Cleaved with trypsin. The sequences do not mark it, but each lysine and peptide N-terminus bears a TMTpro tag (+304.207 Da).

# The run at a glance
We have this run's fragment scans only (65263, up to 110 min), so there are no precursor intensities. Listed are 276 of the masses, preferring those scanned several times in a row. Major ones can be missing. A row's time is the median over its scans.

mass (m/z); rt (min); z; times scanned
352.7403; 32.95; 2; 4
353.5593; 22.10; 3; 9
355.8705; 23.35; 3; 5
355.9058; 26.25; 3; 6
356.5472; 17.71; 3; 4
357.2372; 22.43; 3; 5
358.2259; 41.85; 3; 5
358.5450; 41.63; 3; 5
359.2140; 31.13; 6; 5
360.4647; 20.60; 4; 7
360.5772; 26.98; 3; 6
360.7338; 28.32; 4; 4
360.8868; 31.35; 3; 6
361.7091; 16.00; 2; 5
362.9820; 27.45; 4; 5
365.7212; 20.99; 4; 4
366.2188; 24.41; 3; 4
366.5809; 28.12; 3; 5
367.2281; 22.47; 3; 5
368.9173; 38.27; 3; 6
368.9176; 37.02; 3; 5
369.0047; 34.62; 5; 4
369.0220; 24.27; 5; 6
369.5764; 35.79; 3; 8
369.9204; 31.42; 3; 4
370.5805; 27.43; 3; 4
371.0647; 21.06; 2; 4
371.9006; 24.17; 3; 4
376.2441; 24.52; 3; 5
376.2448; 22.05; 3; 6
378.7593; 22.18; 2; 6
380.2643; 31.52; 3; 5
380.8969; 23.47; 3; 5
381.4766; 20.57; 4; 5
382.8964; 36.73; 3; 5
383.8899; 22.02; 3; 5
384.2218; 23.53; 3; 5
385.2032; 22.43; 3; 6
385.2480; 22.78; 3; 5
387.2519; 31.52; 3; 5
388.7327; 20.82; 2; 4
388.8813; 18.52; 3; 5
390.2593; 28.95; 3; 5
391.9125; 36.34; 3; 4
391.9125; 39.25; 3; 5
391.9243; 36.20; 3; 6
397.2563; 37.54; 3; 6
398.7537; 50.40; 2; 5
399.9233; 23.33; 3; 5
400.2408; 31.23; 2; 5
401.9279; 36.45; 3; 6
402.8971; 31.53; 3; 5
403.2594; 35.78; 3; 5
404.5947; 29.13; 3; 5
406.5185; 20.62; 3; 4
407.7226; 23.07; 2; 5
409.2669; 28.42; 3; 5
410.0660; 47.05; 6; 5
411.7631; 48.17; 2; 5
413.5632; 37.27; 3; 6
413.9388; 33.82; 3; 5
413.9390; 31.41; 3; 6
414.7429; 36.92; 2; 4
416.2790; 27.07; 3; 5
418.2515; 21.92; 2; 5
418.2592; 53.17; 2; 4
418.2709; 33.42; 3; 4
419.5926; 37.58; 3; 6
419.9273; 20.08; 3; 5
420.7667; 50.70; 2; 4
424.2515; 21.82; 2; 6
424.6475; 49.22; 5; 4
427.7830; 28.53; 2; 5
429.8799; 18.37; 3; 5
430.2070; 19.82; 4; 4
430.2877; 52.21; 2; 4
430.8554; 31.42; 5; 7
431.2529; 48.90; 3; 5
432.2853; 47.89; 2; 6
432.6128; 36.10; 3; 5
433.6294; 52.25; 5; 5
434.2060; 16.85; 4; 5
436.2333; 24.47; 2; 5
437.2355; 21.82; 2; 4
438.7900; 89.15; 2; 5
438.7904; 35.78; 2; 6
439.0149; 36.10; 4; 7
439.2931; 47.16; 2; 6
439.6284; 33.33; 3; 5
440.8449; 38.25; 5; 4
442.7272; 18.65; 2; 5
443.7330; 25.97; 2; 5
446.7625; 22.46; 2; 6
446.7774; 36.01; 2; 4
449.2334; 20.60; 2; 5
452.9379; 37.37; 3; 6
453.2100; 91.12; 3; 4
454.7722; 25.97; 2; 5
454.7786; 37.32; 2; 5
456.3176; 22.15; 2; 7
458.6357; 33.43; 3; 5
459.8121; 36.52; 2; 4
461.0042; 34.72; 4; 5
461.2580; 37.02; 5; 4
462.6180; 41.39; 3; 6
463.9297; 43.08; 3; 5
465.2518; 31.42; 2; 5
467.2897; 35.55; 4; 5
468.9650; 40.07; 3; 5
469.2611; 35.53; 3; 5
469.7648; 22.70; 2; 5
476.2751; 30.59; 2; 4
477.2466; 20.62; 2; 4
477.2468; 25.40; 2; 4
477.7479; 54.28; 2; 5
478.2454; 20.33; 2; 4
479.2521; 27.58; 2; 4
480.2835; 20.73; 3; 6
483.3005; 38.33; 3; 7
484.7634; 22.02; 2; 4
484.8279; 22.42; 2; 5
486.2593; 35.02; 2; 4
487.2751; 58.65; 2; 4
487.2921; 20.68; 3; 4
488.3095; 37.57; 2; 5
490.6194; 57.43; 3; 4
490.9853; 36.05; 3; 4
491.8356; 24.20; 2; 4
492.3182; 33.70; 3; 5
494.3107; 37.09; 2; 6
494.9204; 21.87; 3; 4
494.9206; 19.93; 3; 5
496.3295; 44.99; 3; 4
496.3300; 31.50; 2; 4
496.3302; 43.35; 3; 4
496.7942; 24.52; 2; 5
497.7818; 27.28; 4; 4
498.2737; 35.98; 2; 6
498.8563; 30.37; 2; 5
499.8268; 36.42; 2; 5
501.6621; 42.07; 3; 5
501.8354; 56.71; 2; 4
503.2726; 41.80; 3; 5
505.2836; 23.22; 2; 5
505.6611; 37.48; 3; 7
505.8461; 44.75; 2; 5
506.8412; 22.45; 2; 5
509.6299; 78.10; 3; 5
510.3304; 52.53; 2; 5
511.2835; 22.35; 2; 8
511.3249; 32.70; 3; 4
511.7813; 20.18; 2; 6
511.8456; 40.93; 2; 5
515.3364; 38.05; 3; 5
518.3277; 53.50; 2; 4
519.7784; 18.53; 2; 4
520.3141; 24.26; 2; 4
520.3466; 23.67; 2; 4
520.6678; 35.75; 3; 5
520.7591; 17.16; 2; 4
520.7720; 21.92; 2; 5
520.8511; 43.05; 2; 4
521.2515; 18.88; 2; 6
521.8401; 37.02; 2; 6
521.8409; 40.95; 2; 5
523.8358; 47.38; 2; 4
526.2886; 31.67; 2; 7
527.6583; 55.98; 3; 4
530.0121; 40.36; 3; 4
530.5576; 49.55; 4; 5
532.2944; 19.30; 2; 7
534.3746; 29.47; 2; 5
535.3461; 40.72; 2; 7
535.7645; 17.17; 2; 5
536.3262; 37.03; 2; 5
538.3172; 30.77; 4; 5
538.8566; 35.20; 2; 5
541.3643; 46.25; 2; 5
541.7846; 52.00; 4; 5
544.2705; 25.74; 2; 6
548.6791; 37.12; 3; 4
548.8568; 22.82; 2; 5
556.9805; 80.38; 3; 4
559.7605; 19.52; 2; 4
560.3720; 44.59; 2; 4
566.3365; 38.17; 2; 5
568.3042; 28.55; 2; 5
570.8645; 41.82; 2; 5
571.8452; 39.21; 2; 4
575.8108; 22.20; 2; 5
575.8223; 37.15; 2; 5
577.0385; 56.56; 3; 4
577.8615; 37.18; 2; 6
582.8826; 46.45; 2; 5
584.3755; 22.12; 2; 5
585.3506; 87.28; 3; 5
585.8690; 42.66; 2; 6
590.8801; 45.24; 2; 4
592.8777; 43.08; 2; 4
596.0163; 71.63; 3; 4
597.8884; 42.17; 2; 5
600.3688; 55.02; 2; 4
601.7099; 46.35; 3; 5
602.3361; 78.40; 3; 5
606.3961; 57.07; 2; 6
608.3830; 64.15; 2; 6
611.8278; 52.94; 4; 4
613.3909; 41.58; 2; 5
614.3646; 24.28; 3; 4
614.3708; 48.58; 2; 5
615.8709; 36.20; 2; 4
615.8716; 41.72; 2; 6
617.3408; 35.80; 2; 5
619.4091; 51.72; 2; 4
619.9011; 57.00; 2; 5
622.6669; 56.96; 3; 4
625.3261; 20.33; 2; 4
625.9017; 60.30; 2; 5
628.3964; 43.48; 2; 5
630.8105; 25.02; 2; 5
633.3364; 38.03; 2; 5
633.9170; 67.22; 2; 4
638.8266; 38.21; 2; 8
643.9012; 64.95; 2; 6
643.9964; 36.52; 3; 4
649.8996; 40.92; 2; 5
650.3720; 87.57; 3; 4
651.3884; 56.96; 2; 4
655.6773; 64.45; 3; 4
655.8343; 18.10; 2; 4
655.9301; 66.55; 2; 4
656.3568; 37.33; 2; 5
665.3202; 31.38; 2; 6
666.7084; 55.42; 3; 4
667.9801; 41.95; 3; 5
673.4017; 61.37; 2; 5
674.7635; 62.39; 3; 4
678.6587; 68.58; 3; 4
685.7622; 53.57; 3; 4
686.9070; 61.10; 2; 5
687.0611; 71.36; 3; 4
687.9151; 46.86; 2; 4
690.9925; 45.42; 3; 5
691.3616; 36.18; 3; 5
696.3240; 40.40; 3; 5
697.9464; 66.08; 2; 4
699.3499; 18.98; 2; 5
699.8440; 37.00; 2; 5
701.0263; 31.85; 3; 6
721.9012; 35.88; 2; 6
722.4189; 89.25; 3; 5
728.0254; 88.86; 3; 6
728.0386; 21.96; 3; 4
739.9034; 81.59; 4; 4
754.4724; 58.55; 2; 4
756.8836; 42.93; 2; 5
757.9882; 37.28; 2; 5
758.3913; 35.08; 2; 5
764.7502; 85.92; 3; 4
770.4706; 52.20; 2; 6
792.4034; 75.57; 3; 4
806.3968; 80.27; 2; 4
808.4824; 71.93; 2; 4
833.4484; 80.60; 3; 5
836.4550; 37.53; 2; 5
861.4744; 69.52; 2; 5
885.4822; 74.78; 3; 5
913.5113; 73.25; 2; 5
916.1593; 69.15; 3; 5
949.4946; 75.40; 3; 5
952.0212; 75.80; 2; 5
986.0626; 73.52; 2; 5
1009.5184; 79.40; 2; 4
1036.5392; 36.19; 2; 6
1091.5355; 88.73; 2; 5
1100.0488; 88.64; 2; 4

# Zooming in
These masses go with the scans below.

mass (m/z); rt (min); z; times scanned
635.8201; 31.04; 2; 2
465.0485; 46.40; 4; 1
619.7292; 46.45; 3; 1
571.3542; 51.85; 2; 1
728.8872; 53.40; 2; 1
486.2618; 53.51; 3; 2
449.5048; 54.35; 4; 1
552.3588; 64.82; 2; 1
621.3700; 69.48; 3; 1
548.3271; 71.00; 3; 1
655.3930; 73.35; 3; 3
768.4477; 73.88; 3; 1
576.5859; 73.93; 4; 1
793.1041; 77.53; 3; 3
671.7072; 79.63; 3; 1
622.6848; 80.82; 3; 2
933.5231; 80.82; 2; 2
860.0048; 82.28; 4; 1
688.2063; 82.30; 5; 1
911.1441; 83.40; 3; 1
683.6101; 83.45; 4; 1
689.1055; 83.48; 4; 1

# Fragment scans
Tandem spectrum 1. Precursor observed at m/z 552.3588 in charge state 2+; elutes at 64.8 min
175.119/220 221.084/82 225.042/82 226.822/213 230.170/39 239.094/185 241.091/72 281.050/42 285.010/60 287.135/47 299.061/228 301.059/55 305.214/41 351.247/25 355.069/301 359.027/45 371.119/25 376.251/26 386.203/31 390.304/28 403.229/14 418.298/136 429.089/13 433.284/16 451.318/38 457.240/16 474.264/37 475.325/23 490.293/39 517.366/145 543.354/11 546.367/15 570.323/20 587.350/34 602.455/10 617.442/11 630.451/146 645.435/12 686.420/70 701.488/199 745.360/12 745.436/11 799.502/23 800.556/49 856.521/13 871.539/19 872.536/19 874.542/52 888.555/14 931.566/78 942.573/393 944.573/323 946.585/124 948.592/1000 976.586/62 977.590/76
Identified fragments: y1 (175.119), b4 (701.488), b3 (630.451), b2 (517.366), b1 (418.298), y6 (686.420), b5 (800.556), y2-NH3 (287.135), tag ion (305.214), y4 (474.264), y5 (587.350), y3-NH3 (386.203), a1 (390.304), y5-NH3 (570.323), y4-NH3 (457.240), y3 (403.229), prec-H2O(2+) (543.354), a3 (602.455)
First choice: LVIAVER (prob. 99%)

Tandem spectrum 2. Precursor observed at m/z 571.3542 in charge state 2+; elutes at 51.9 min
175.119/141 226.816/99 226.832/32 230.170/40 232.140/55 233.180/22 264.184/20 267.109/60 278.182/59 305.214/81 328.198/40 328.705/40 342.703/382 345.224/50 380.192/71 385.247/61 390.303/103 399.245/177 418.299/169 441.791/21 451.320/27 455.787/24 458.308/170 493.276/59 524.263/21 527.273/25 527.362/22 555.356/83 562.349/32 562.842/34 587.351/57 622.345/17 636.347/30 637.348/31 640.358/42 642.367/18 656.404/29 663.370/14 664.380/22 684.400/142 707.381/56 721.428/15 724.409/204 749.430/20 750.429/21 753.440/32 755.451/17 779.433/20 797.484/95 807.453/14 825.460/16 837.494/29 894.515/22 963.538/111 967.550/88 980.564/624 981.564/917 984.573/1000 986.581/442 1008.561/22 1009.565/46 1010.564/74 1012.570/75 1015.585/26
Identified fragments: y6 (724.409), b4(2+) (399.245), y4 (458.308), b1 (418.299), b3 (684.400), y1 (175.119), a1 (390.303), b4 (797.484), b2 (555.356), tag ion (305.214), int HEL (380.192), int HELI (493.276), y5 (587.351), y6-NH3 (707.381), y2 (232.140), y3 (345.224), y3-NH3 (328.198), prec-NH3(2+) (562.842), prec-H2O(2+) (562.349), a3 (656.404), b5(2+) (455.787), a2 (527.362)
First choice: IHELIGR (prob. 99%)

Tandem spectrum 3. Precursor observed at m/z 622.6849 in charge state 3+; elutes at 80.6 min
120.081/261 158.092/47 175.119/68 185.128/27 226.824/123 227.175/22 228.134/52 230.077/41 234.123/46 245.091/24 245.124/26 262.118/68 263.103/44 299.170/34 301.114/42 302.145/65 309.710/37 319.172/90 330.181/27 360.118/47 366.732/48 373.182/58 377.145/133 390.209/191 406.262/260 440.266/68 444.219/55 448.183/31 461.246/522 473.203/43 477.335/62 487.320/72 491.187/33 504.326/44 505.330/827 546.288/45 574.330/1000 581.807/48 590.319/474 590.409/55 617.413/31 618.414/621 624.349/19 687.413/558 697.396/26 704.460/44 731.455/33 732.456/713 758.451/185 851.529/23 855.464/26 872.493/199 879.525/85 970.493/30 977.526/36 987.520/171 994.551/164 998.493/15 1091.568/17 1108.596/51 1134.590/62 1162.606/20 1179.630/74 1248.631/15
Identified fragments: y6 (574.330), b2 (505.330), b4 (732.456), b3 (618.414), y7 (687.413), y5 (461.246), immonium F (120.081), b1 (406.262), y9 (872.493), y4 (390.209), y8 (758.451), y10 (987.520), b6 (994.551), int NFD (377.145), y3 (319.172), b5 (879.525), b8 (1179.630), b2-H2O (487.320), int NF (262.118), y1 (175.119), y3-NH3 (302.145), y11 (1134.590), a2 (477.335), y4-NH3 (373.182), y5-NH3 (444.219), int IN (228.134), b7 (1108.596), y1-NH3 (158.092), int NF-CO (234.123), a4 (704.460), int FD (263.103), int DNA (301.114), int DN (230.077), b6-NH3 (977.526), int NAI (299.170), int NFDN (491.187), int FDNA (448.183), y10-NH3 (970.493), int AI (185.128), y2-NH3 (245.124), y9-NH3 (855.464), a5 (851.529), int II (227.175), b8-NH3 (1162.606), b7-NH3 (1091.568), y12 (1248.631)
First choice: TVINFDNAIIAAGSR (prob. 99%)

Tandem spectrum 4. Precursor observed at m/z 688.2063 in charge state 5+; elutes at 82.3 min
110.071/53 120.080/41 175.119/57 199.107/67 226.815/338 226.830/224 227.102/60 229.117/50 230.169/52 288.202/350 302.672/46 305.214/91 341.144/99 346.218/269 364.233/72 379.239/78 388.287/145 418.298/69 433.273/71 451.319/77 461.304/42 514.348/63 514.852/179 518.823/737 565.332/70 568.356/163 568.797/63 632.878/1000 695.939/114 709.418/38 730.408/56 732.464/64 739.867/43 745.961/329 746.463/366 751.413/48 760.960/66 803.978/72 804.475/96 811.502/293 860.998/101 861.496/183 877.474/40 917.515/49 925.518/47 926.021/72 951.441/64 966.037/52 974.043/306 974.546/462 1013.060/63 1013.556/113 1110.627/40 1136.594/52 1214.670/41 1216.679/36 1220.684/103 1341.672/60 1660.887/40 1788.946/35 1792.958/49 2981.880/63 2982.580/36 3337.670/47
Identified fragments: b6(2+) (632.878), b4(2+) (518.823), y14(2+) 13C (974.546), b8(2+) 13C (746.463), y2 (288.202), b8(2+) (745.961), y14(2+) (974.043), y7 (811.502), y12(2+) 13C (861.496), b5(2+) (568.356), y9(2+) (695.939), y12(2+) (860.998), int PEN (341.144), y11(2+) 13C (804.475), tag ion (305.214), y11(2+) (803.978), y13(2+) 13C (926.021), b1 (433.273), int PE-CO (199.107), int PE (227.102), y1 (175.119), int VE (229.117), y13(2+) (925.518), immonium F (120.080), int EFK (709.418)
First choice: QGNKVELLPENSEFKPIVVDLR (prob. 99%)

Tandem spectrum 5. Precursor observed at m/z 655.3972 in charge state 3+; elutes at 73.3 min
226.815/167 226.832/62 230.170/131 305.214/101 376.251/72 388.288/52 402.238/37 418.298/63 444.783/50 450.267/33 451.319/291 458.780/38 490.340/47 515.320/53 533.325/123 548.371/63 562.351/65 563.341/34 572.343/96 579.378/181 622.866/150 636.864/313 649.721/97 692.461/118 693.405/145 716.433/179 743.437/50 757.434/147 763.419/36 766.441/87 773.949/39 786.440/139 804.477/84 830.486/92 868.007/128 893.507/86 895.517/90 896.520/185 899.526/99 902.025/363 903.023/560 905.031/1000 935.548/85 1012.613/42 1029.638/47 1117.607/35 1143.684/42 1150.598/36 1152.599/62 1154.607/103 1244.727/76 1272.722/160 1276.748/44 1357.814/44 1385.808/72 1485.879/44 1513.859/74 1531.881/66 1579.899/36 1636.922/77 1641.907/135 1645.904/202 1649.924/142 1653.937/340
Identified fragments: b8(2+) (636.864), y1 (451.319), y2 (579.378), y9(2+) (716.433), b8 (1272.722), b10(2+) (757.434), b9(2+) (693.405), b4-NH3 (786.440), b2 (533.325), y3 (692.461), tag ion (305.214), b5-NH3 (899.526), prec-NH3(3+) (649.721), b7(2+) (572.343), y5 (935.548), y4-NH3 (804.477), a8 (1244.727), b10 (1513.859), b9 (1385.808), y2-NH3 (562.351), b1 (418.298), b6(2+) (515.320), b6 (1029.638), a9 (1357.814), a10 (1485.879), b6-NH3 (1012.613), b7 (1143.684), y10(2+) (773.949), b5(2+) (458.780), b4(2+) (402.238), b7-H2O(2+) (563.341), b5-NH3(2+) (450.267)
First choice: IDRNILNELQK (prob. 99%)

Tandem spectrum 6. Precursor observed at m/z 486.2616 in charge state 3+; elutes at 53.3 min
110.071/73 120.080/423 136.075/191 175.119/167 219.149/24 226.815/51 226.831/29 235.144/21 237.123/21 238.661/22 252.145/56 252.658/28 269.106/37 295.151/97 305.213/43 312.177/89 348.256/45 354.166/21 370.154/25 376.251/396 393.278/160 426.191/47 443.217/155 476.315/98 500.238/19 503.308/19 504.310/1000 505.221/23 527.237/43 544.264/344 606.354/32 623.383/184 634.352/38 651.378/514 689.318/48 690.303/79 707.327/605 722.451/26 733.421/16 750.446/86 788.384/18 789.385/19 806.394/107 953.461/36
Identified fragments: b2 (504.310), y5 (707.327), b3 (651.378), immonium F (120.080), b1 (376.251), y4 (544.264), immonium Y (136.075), a3 (623.383), y1 (175.119), y3 (443.217), y6 (806.394), a2 (476.315), y2-NH3 (295.151), y2 (312.177), b4 (750.446), y5-NH3 (690.303), immonium H (110.071), y5-H2O (689.318), y3-NH3 (426.191), a1 (348.256), y4-NH3 (527.237), tag ion (305.213), b3-NH3 (634.352), int MH (269.106), y7 (953.461), a4 (722.451), int TMH (370.154), y5(2+) (354.166), y6-H2O 13C (789.385), y6-H2O (788.384), b4-NH3 (733.421)
First choice: AQFVYTMHR (prob. 99%)

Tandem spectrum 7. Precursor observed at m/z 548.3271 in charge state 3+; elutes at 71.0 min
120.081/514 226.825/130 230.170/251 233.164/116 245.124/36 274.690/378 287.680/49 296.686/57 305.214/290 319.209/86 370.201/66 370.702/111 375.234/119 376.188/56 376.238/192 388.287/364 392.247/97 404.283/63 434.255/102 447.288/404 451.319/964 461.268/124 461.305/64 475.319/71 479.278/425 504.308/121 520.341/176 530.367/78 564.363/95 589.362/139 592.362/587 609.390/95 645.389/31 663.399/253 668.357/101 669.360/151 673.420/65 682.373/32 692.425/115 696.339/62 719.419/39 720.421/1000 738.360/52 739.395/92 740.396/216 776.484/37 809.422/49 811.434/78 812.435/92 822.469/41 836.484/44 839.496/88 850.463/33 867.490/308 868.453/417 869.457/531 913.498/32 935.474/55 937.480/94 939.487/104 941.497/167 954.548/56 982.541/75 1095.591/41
Identified fragments: b4 (720.421), y1 (451.319), b3 (592.362), immonium F (120.081), b2 (479.278), y2(2+) (274.690), b5 (867.490), tag ion (305.214), y3 (663.399), b2-H2O (461.268), a4 (692.425), b1 (392.247), a3 (564.363), a5 (839.496), int FID (376.188), b7 (1095.591), y4 (776.484), b5-NH3 (850.463), y3-H2O (645.389)
First choice: SSLQFIDPK (prob. 99%)

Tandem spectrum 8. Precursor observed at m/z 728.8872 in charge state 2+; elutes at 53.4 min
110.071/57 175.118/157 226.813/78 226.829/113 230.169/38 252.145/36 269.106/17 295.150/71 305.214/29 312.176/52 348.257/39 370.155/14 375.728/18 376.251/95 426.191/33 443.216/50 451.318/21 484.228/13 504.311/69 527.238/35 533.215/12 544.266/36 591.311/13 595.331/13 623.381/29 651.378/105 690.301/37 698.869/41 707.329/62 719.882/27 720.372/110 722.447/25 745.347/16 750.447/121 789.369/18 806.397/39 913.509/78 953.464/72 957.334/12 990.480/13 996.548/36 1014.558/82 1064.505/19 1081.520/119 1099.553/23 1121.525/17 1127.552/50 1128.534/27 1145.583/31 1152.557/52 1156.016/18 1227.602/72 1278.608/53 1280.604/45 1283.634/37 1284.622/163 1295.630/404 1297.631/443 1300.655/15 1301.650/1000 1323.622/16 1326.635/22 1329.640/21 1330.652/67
Same neutral mass as scan 6, at another charge and at about the same time. The peaks in common include scan 6's b4, y1, y2, y3, y4, y5, y6 and y7.
Identified fragments: y1 (175.118), b4 (750.447), y8 (1081.520), prec-NH3(2+) (720.372), b3 (651.378), b1 (376.251), b6 (1014.558), b5 (913.509), y7 (953.464), y2-NH3 (295.150), b2 (504.311), y5 (707.329), immonium H (110.071), y2 (312.176), y3 (443.216), y6 (806.397), a1 (348.257), y5-NH3 (690.301), y4 (544.266), b6-H2O (996.548), y4-NH3 (527.238), y3-NH3 (426.191), a3 (623.381), tag ion (305.214), prec-H2O(2+) (719.882), a4 (722.447), y8-NH3 (1064.505), y6-NH3 (789.369), int TMH (370.155), int YTMH (533.215)
First choice: AQFVYTMHR (prob. 99%)

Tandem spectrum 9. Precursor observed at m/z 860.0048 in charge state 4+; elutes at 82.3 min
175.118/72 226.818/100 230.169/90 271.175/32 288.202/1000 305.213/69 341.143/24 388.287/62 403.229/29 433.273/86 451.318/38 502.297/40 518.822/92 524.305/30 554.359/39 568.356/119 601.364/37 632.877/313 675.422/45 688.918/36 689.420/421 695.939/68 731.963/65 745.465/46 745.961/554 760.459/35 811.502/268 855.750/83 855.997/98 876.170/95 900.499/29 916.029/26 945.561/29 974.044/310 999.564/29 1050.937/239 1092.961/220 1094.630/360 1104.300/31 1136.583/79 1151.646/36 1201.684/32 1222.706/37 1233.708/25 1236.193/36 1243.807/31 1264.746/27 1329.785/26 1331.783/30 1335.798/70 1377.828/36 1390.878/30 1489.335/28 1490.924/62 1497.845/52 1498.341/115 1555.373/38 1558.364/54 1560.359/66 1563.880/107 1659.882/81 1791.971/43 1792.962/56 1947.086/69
The same neutral mass as scan 4, at another charge and at about the same time. The peaks in common include that scan's b5(2+), b6(2+), b8(2+), y1, y2, y7, y9(2+) and y14(2+).
Identified fragments: y2 (288.202), b8(2+) (745.961), b7(2+) (689.420), b6(2+) (632.877), y14(2+) (974.044), y7 (811.502), b5(2+) (568.356), prec-NH3(4+) 13C (855.997), b15(3+) (876.170), b4(2+) (518.822), b1 (433.273), prec-NH3(4+) (855.750), y1 (175.118), y14 (1947.086), tag ion (305.213), y9(2+) (695.939), b8 (1490.924), y4 (502.297), y5 (601.364), b7 (1377.828), y17(2+) (1151.646), y10(2+) (760.459), y2-NH3 (271.175), y8 (1243.807), int PIVVD (524.305), y9 (1390.878), y3 (403.229), b6 (1264.746), b11(2+) (916.029), int PEN (341.143)
First choice: QGNKVELLPENSEFKPIVVDLR (prob. 99%)

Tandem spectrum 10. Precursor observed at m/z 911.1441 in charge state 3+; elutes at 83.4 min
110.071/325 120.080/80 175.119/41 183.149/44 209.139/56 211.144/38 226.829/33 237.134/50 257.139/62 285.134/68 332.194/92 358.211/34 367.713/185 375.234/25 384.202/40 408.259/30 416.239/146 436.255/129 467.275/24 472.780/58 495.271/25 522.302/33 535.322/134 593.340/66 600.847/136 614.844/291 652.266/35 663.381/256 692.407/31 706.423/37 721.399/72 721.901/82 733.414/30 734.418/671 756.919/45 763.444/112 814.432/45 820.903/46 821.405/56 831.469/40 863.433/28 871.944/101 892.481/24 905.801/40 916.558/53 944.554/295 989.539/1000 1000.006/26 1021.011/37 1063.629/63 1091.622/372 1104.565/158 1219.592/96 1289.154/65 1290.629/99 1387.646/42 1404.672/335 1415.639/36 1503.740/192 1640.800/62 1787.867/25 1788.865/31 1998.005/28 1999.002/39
Identified fragments: y9 (989.539), b4 (734.418), b7 (1091.622), y13 (1404.672), immonium H (110.071), b6 (944.554), b8(2+) (614.844), b3 (663.381), y14 (1503.740), y10 (1104.565), b2 (535.322), b1 (436.255), y7 (763.444), b13(2+) (871.944), y12 (1290.629), y11 (1219.592), b10(2+) 13C (721.901), immonium F (120.080), b10(2+) (721.399), int FH (285.134), y5 (593.340), a7 (1063.629), int FH-CO (257.139), y15 (1640.800), y15(2+) 13C (821.405), int HV-CO (209.139), a6 (916.558), int HV (237.134), y15(2+) (820.903), b12(2+) (814.432), b11(2+) (756.919), int PI-CO (183.149), y13-NH3 (1387.646), y1 (175.119), int FHV (384.202), b5 (831.469), y18 13C (1999.002), int PI (211.144), a4 (706.423), y3-NH3 (358.211), y4 (522.302), y16 13C (1788.865), y6 (692.407), a1 (408.259), y18 (1998.005), b13-NH3(2+) (863.433), y3 (375.234), y9(2+) (495.271), y16 (1787.867), y8 (892.481)
First choice: MVQAPIFHVNADDPEAVAFVTR (prob. 99%)

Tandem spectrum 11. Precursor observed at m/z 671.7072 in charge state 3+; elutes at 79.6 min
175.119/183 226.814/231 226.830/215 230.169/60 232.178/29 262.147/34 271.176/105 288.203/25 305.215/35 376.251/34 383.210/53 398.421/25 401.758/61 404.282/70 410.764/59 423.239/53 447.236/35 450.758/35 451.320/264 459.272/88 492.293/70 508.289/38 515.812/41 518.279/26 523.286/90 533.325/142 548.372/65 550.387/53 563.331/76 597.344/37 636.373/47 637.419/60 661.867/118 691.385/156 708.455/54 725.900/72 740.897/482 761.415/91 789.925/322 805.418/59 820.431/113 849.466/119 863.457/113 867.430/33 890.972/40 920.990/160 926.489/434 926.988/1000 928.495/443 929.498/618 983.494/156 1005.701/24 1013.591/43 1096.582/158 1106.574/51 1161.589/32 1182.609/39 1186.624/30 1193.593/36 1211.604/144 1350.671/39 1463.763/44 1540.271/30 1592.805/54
Identified fragments: y12(2+) (740.897), b11(2+) (789.925), y1 (175.119), y9 (1096.582), y6 (691.385), y8 (983.494), y10 (1211.604), b2 (533.325), b8(2+) (661.867), b12(2+) (863.457), y7 (820.431), y2-NH3 (271.176), b10(2+) (761.415), b5(2+) (459.272), y5 (563.331), b9(2+) (725.900), y4 (492.293), b1 (404.282), b4(2+) (401.758), y13(2+) (805.418), y13-NH3 (1592.805), y12-NH3 (1463.763), b6-NH3 (1013.591), b6(2+) (515.812), y11-NH3 (1350.671), b7(2+) (597.344), y10-H2O (1193.593), b5-NH3(2+) (450.758), tag ion (305.215), y2 (288.203)
First choice: VELRDLYEQAGFIR (prob. 99%)

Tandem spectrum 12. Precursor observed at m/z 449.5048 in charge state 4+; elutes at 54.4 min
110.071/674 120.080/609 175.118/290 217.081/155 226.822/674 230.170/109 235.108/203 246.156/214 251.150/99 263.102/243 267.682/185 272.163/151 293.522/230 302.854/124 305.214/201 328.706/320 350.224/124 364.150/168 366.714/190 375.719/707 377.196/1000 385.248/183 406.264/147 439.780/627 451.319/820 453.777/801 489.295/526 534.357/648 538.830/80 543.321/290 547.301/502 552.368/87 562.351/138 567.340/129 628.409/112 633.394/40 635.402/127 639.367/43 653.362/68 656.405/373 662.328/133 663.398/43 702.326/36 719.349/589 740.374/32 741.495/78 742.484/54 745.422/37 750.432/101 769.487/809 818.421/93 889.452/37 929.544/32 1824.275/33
Identified fragments: y3 (377.196), b4 (769.487), b5(2+) (453.777), immonium H (110.071), y7 (719.349), b6(2+) (489.295), y5 (547.301), b3 (656.405), b3(2+) (328.706), y1 (175.118), b2 (543.321), y2 (246.156), tag ion (305.214), b4(2+) (385.248), b2(2+) (272.163), b1 (406.264), y6 (662.328), b8(2+) (567.340), b5(3+) (302.854), a3 (628.409), int HL (251.150), y8 (818.421), b7(2+) (538.830), a4 (741.495), b10(2+) (653.362), y9 (889.452), y7-NH3 (702.326)
First choice: THLLHAVGN(+0.98)GIMAR (prob. 99%)

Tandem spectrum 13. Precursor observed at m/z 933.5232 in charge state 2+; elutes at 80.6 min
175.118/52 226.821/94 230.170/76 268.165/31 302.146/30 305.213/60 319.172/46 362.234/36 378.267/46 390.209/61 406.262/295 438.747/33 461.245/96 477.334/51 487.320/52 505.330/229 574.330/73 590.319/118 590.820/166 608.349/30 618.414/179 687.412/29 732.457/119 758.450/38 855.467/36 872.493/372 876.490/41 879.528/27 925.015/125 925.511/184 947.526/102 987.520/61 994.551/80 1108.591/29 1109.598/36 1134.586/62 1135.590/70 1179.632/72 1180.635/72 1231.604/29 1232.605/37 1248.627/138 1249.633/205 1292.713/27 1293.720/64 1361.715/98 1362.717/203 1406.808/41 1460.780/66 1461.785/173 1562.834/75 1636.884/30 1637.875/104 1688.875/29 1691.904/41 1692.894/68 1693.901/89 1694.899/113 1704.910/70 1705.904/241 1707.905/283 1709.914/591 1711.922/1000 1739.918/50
The same neutral mass as scan 3, at another charge and at about the same time. The peaks in common include that scan's y5, y6, y7, y8, y9, y10, y11 and y12.
Identified fragments: y9 (872.493), b1 (406.262), b2 (505.330), y12 13C (1249.633), prec-NH3(2+) 13C (925.511), b3 (618.414), y12 (1248.627), prec-NH3(2+) (925.015), b4 (732.457), y13 (1361.715), y5 (461.245), b6 (994.551), y6 (574.330), b8 13C (1180.635), b8 (1179.632), y11 13C (1135.590), y14 (1460.780), y11 (1134.586), y4 (390.209), y10 (987.520), tag ion (305.213), y1 (175.118), b2-H2O (487.320), a2 (477.334), a1 (378.267), y3 (319.172), y8 (758.450), y12-NH3 13C (1232.605), b7 13C (1109.598), y9-NH3 (855.467), y3-NH3 (302.146), b7 (1108.591), y12-NH3 (1231.604), y7 (687.412), b5 (879.528), b9 (1292.713)
First choice: TVINFDNAIIAAGSR (prob. 99%)

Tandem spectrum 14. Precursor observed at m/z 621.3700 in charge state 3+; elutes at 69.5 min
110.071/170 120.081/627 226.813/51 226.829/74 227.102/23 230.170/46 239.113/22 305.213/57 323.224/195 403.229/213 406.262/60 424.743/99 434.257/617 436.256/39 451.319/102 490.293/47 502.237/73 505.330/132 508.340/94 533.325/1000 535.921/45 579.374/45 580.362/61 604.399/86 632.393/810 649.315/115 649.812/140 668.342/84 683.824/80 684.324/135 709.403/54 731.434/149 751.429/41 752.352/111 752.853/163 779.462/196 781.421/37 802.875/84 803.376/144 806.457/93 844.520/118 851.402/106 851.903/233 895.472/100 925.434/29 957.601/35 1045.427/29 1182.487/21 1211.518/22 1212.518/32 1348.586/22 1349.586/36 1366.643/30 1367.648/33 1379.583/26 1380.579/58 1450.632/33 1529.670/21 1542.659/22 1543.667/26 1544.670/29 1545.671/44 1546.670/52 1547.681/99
Identified fragments: b5 (731.434), b6 (844.520), y1 (451.319), y6(2+) (424.743), y2 (508.340), tag ion (305.213), b2 (490.293), y3 (579.374), y5 (751.429), b7 (957.601)
First choice: GQLAGLIGPN(+0.98)GAGK (prob. 85%)

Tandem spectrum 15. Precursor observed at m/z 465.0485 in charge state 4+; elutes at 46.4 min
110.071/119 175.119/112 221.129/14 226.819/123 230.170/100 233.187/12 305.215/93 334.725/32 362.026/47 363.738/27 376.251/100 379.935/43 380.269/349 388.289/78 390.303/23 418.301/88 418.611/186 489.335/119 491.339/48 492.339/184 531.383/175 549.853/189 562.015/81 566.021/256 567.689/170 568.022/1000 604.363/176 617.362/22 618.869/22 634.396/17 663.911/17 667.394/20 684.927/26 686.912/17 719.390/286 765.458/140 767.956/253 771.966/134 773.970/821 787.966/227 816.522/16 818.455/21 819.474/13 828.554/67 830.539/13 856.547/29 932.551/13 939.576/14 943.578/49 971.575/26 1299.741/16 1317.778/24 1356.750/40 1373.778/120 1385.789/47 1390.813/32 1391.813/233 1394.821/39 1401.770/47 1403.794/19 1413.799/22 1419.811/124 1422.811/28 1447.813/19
Identified fragments: y4(3+) (380.269), b4 (719.390), y5(3+) (418.611), b3 (604.363), b2 (489.335), y1 (175.119), b1 (376.251), tag ion (305.215), y6(2+) (684.927), b5 (818.455)
First choice: ALDDVKKR (prob. 99%)

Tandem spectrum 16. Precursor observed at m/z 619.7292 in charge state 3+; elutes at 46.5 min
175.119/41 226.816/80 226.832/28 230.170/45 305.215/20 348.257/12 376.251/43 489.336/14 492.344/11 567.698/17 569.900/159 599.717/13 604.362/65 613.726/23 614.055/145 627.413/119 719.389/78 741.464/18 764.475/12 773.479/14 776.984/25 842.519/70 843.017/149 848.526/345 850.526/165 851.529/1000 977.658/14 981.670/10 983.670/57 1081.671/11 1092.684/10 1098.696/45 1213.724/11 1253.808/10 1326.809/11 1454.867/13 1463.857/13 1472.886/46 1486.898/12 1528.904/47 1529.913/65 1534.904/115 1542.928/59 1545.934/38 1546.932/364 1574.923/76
The same neutral mass as scan 15, at another charge and at about the same time. Shared peaks include that scan's b1, b2, b3, b4 and y1.
Identified fragments: y4(2+) (569.900), prec-NH3(3+) (614.055), y5(2+) (627.413), b4 (719.389), b3 (604.362), b1 (376.251), y1 (175.119), prec-H2O(3+) (613.726), tag ion (305.215), y7(2+) (741.464), b2 (489.336), a1 (348.257), y5 (1253.808)
First choice: ALDDVKKR (prob. 99%)

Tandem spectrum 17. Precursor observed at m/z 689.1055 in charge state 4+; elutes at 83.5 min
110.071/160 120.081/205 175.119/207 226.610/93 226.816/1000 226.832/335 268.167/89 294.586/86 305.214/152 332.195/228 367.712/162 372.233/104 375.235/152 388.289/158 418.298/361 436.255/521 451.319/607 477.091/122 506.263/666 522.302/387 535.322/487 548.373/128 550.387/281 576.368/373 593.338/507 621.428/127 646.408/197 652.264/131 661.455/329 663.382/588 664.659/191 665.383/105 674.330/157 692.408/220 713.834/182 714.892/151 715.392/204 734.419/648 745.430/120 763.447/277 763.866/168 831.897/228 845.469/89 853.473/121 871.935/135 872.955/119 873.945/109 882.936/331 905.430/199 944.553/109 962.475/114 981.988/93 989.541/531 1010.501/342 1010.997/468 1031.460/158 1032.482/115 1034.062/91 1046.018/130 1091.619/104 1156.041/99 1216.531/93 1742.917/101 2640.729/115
Against scan 10, the neutral mass is about 21.98 Da heavier. Recurring here: that scan's b7, b13(2+), y1, y3, y4, y5, y6 and y7. Shifted by that mass, divided by the ion's charge: that scan's y9(2+) to 506.263, y15(2+) to 831.897.
Identified fragments: y9(2+) (506.263), b4 (734.419), b3 (663.382), b1 (436.255), y5 (593.338), b2 (535.322), y18(2+) 13C (1010.997), y4 (522.302), y18(2+) (1010.501), y7 (763.447), y15(2+) (831.897), y6 (692.408), y1 (175.119), immonium F (120.081), y16(2+) (905.430), y13(2+) (713.834), immonium H (110.071), y3 (375.235), tag ion (305.214), b13(2+) (871.935), y19(2+) (1046.018), y7-H2O (745.430), b6 (944.553), b7 (1091.619)
First choice: MVQAPIFHVNADDPEAVAFVTR and a sodium ion in place of a proton (+21.982 Da), position not fixed by the fragments (prob. 90%)

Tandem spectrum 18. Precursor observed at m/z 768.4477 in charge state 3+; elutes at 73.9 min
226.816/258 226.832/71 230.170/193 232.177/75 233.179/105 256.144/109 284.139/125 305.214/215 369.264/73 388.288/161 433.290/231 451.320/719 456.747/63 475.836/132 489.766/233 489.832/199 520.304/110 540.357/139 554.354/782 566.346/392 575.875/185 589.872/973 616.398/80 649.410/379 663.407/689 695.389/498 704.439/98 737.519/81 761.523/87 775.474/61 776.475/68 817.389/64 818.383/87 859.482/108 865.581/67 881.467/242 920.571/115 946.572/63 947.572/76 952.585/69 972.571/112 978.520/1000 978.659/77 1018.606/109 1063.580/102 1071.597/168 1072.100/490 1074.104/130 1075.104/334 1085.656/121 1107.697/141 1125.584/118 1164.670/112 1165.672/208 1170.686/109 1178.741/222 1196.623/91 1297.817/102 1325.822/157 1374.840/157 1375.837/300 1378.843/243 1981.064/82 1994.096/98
Identified fragments: y5 (978.520), b5(2+) (589.872), b4(2+) (554.354), y1 (451.320), b6(2+) (663.407), y3 (695.389), y2 (566.346), y4 (881.467), y5(2+) (489.766), b2(2+) (433.290), b5 (1178.741), tag ion (305.214), b3(2+) (489.832), b6 (1325.822), b4 (1107.697), int PW (284.139), y6 (1125.584), int PW-CO (256.144), a6 (1297.817), y7 (1196.623), b1 (737.519), b3 (978.659), b1(2+) (369.264), b2 (865.581)
First choice: KQIEAFPWEDK (prob. 99%)

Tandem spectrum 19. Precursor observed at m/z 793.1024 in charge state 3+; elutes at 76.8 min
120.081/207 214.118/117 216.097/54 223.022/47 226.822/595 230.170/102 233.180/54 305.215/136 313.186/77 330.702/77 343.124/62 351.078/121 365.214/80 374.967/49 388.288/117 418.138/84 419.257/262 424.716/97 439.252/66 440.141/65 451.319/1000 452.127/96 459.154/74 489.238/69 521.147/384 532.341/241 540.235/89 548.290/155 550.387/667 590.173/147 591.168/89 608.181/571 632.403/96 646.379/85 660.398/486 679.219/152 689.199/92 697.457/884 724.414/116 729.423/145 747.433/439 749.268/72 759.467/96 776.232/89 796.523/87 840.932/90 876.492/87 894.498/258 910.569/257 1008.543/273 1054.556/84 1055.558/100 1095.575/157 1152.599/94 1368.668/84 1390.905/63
Identified fragments: y1 (451.319), y3 (697.457), y2 (550.387), b3 (660.398), b4 (747.433), b6 (1008.543), b1 (419.257), b5 (894.498), y5 (910.569), b2 (532.341), immonium F (120.081), b7 (1095.575), b4-H2O (729.423), tag ion (305.215), int VN (214.118), a3 (632.403), b8 (1152.599), b5-H2O (876.492), y4 (796.523), b10 (1368.668), int VNV (313.186), int QS (216.097)
First choice: NIQSFNSGDTVNVFVK (prob. 99%)

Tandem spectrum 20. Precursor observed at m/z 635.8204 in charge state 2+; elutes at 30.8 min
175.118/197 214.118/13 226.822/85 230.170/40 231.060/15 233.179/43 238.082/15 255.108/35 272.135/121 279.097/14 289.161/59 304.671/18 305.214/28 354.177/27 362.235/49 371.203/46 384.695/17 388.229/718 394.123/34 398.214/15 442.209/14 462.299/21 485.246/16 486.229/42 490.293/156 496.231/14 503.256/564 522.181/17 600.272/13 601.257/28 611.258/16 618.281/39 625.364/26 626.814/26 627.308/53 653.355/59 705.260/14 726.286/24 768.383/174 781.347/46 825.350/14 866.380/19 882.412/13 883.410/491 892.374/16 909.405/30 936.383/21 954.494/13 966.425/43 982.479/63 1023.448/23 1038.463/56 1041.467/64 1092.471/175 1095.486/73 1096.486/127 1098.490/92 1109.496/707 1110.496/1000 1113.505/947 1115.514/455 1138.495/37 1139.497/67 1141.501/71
Identified fragments: y3 (388.229), y4 (503.256), b5 (883.410), y1 (175.118), b4 (768.383), b2 (490.293), y2-NH3 (272.135), b6 (982.479), y2 (289.161), b3 (653.355), prec-NH3(2+) (627.308), b1 (362.235), y3-NH3 (371.203), y6 (781.347), y4-NH3 (486.229), y5 (618.281), int YDD (394.123), y7 (909.405), y5-NH3 (601.257), tag ion (305.214), prec-H2O(2+) (626.814), a3 (625.364), a2 (462.299), b5-NH3 (866.380), int QYDD (522.181), y7-NH3 (892.374), y4-H2O (485.246), int DD (231.060), int YD (279.097), int VN (214.118), y5-H2O (600.272)
First choice: GQYDDVNR (prob. 99%)

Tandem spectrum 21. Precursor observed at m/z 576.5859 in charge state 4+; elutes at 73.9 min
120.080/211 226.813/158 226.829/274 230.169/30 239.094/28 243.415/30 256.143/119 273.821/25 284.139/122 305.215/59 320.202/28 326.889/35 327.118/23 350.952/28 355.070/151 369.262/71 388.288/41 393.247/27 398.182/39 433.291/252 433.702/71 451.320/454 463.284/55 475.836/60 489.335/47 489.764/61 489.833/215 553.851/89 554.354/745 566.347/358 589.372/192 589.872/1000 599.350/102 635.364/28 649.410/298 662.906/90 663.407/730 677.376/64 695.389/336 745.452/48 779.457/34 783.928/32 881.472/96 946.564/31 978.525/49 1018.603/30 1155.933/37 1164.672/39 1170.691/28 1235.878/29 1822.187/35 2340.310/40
Same neutral mass as scan 18, at another charge and at about the same time. Recurring here: scan 18's b5(2+), b6(2+), y1, y2, y3, y4, y5 and y5(2+).
Identified fragments: b5(2+) (589.872), b4(2+) (554.354), b6(2+) (663.407), y1 (451.320), y2 (566.347), y3 (695.389), b2(2+) (433.291), b3(2+) (489.833), immonium F (120.080), int PW (284.139), int PW-CO (256.143), y4 (881.472), b1(2+) (369.262), y3-H2O (677.376), y5(2+) (489.764), tag ion (305.215), y5 (978.525)
First choice: KQIEAFPWEDK (prob. 99%)

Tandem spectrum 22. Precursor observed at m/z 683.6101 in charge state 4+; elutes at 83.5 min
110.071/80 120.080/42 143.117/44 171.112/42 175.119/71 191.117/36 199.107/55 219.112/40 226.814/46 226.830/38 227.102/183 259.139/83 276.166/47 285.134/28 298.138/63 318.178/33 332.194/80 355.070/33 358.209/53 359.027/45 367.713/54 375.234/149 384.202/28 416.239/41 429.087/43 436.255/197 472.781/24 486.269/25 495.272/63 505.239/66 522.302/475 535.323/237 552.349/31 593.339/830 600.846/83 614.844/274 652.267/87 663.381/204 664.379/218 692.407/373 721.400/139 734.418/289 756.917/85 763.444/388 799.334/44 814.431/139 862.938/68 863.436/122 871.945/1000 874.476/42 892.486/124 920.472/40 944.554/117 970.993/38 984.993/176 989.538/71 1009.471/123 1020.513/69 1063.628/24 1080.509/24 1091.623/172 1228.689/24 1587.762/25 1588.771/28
The same neutral mass as scan 10, in a different charge state and at about the same time. Shared peaks include that scan's y3, y4, y5, y6, y7, y8, y9 and y9(2+).
Identified fragments: b13(2+) (871.945), y5 (593.339), y4 (522.302), y7 (763.444), y6 (692.407), b4 (734.418), b8(2+) (614.844), b2 (535.323), b9(2+) (664.379), b3 (663.381), b1 (436.255), int PE (227.102), b15(2+) (984.993), b7 (1091.623), y3 (375.234), b12(2+) (814.431), b10(2+) (721.400), y8 (892.486), b13-NH3(2+) (863.436), b6 (944.554), b11(2+) (756.917), y2-NH3 (259.139), immonium H (110.071), y1 (175.119), y9 (989.538), b16(2+) (1020.513), b13-H2O(2+) (862.938), int PEA (298.138), y9(2+) (495.272), int PE-CO (199.107), y3-NH3 (358.209), y2 (276.166), int AV-CO (143.117), int AV (171.112), y8-H2O (874.476), immonium F (120.080), int AF (219.112), b14(2+) (920.472), int AF-CO (191.117), int VAF (318.178), int FHV (384.202), int FH (285.134), y9-H2O(2+) (486.269), b8 (1228.689), a7 (1063.628)
First choice: MVQAPIFHVNADDPEAVAFVTR (prob. 99%)

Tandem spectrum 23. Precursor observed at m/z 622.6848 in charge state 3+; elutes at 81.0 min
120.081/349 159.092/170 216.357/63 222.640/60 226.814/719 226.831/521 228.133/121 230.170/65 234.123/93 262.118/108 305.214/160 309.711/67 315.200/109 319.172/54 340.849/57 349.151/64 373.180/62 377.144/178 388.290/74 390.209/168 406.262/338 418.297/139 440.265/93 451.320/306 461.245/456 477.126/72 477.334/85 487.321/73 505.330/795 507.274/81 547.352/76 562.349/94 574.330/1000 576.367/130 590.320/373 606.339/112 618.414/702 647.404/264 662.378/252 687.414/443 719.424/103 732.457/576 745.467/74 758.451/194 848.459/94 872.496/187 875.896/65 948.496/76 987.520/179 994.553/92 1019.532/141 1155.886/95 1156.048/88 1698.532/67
Same precursor as scan 3 and at about the same time. The peaks in common include scan 3's y3, y4, y5, y6, y7, y8, y9 and y10.
Identified fragments: y6 (574.330), b2 (505.330), b3 (618.414), b4 (732.457), y5 (461.245), y7 (687.414), immonium F (120.081), b1 (406.262), y8 (758.451), y9 (872.496), y10 (987.520), int NFD (377.144), y4 (390.209), tag ion (305.214), int IN (228.133), int NF (262.118), int NF-CO (234.123), b6 (994.553), a2 (477.334), b2-H2O (487.321), y4-NH3 (373.180), y3 (319.172)
First choice: TVINFDNAIIAAGSR (prob. 99%)

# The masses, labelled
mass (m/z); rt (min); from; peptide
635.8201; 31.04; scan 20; GQYDDVNR
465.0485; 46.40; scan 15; ALDDVKKR
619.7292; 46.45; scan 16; ALDDVKKR
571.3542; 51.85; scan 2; IHELIGR
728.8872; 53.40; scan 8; AQFVYTMHR
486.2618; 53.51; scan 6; AQFVYTMHR
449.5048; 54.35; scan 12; THLLHAVGN(+0.98)GIMAR
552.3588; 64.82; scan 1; LVIAVER
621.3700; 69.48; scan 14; GQLAGLIGPN(+0.98)GAGK
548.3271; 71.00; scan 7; SSLQFIDPK
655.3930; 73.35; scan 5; IDRNILNELQK
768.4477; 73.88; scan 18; KQIEAFPWEDK
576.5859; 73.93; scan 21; KQIEAFPWEDK
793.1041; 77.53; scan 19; NIQSFNSGDTVNVFVK
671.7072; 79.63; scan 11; VELRDLYEQAGFIR
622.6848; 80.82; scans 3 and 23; TVINFDNAIIAAGSR
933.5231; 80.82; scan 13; TVINFDNAIIAAGSR
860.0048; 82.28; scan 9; QGNKVELLPENSEFKPIVVDLR
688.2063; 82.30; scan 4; QGNKVELLPENSEFKPIVVDLR
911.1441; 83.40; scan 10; MVQAPIFHVNADDPEAVAFVTR
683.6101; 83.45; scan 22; MVQAPIFHVNADDPEAVAFVTR
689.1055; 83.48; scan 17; MVQAPIFHVNADDPEAVAFVTR, carrying a sodium ion in place of a proton (+21.982 Da) at an undetermined site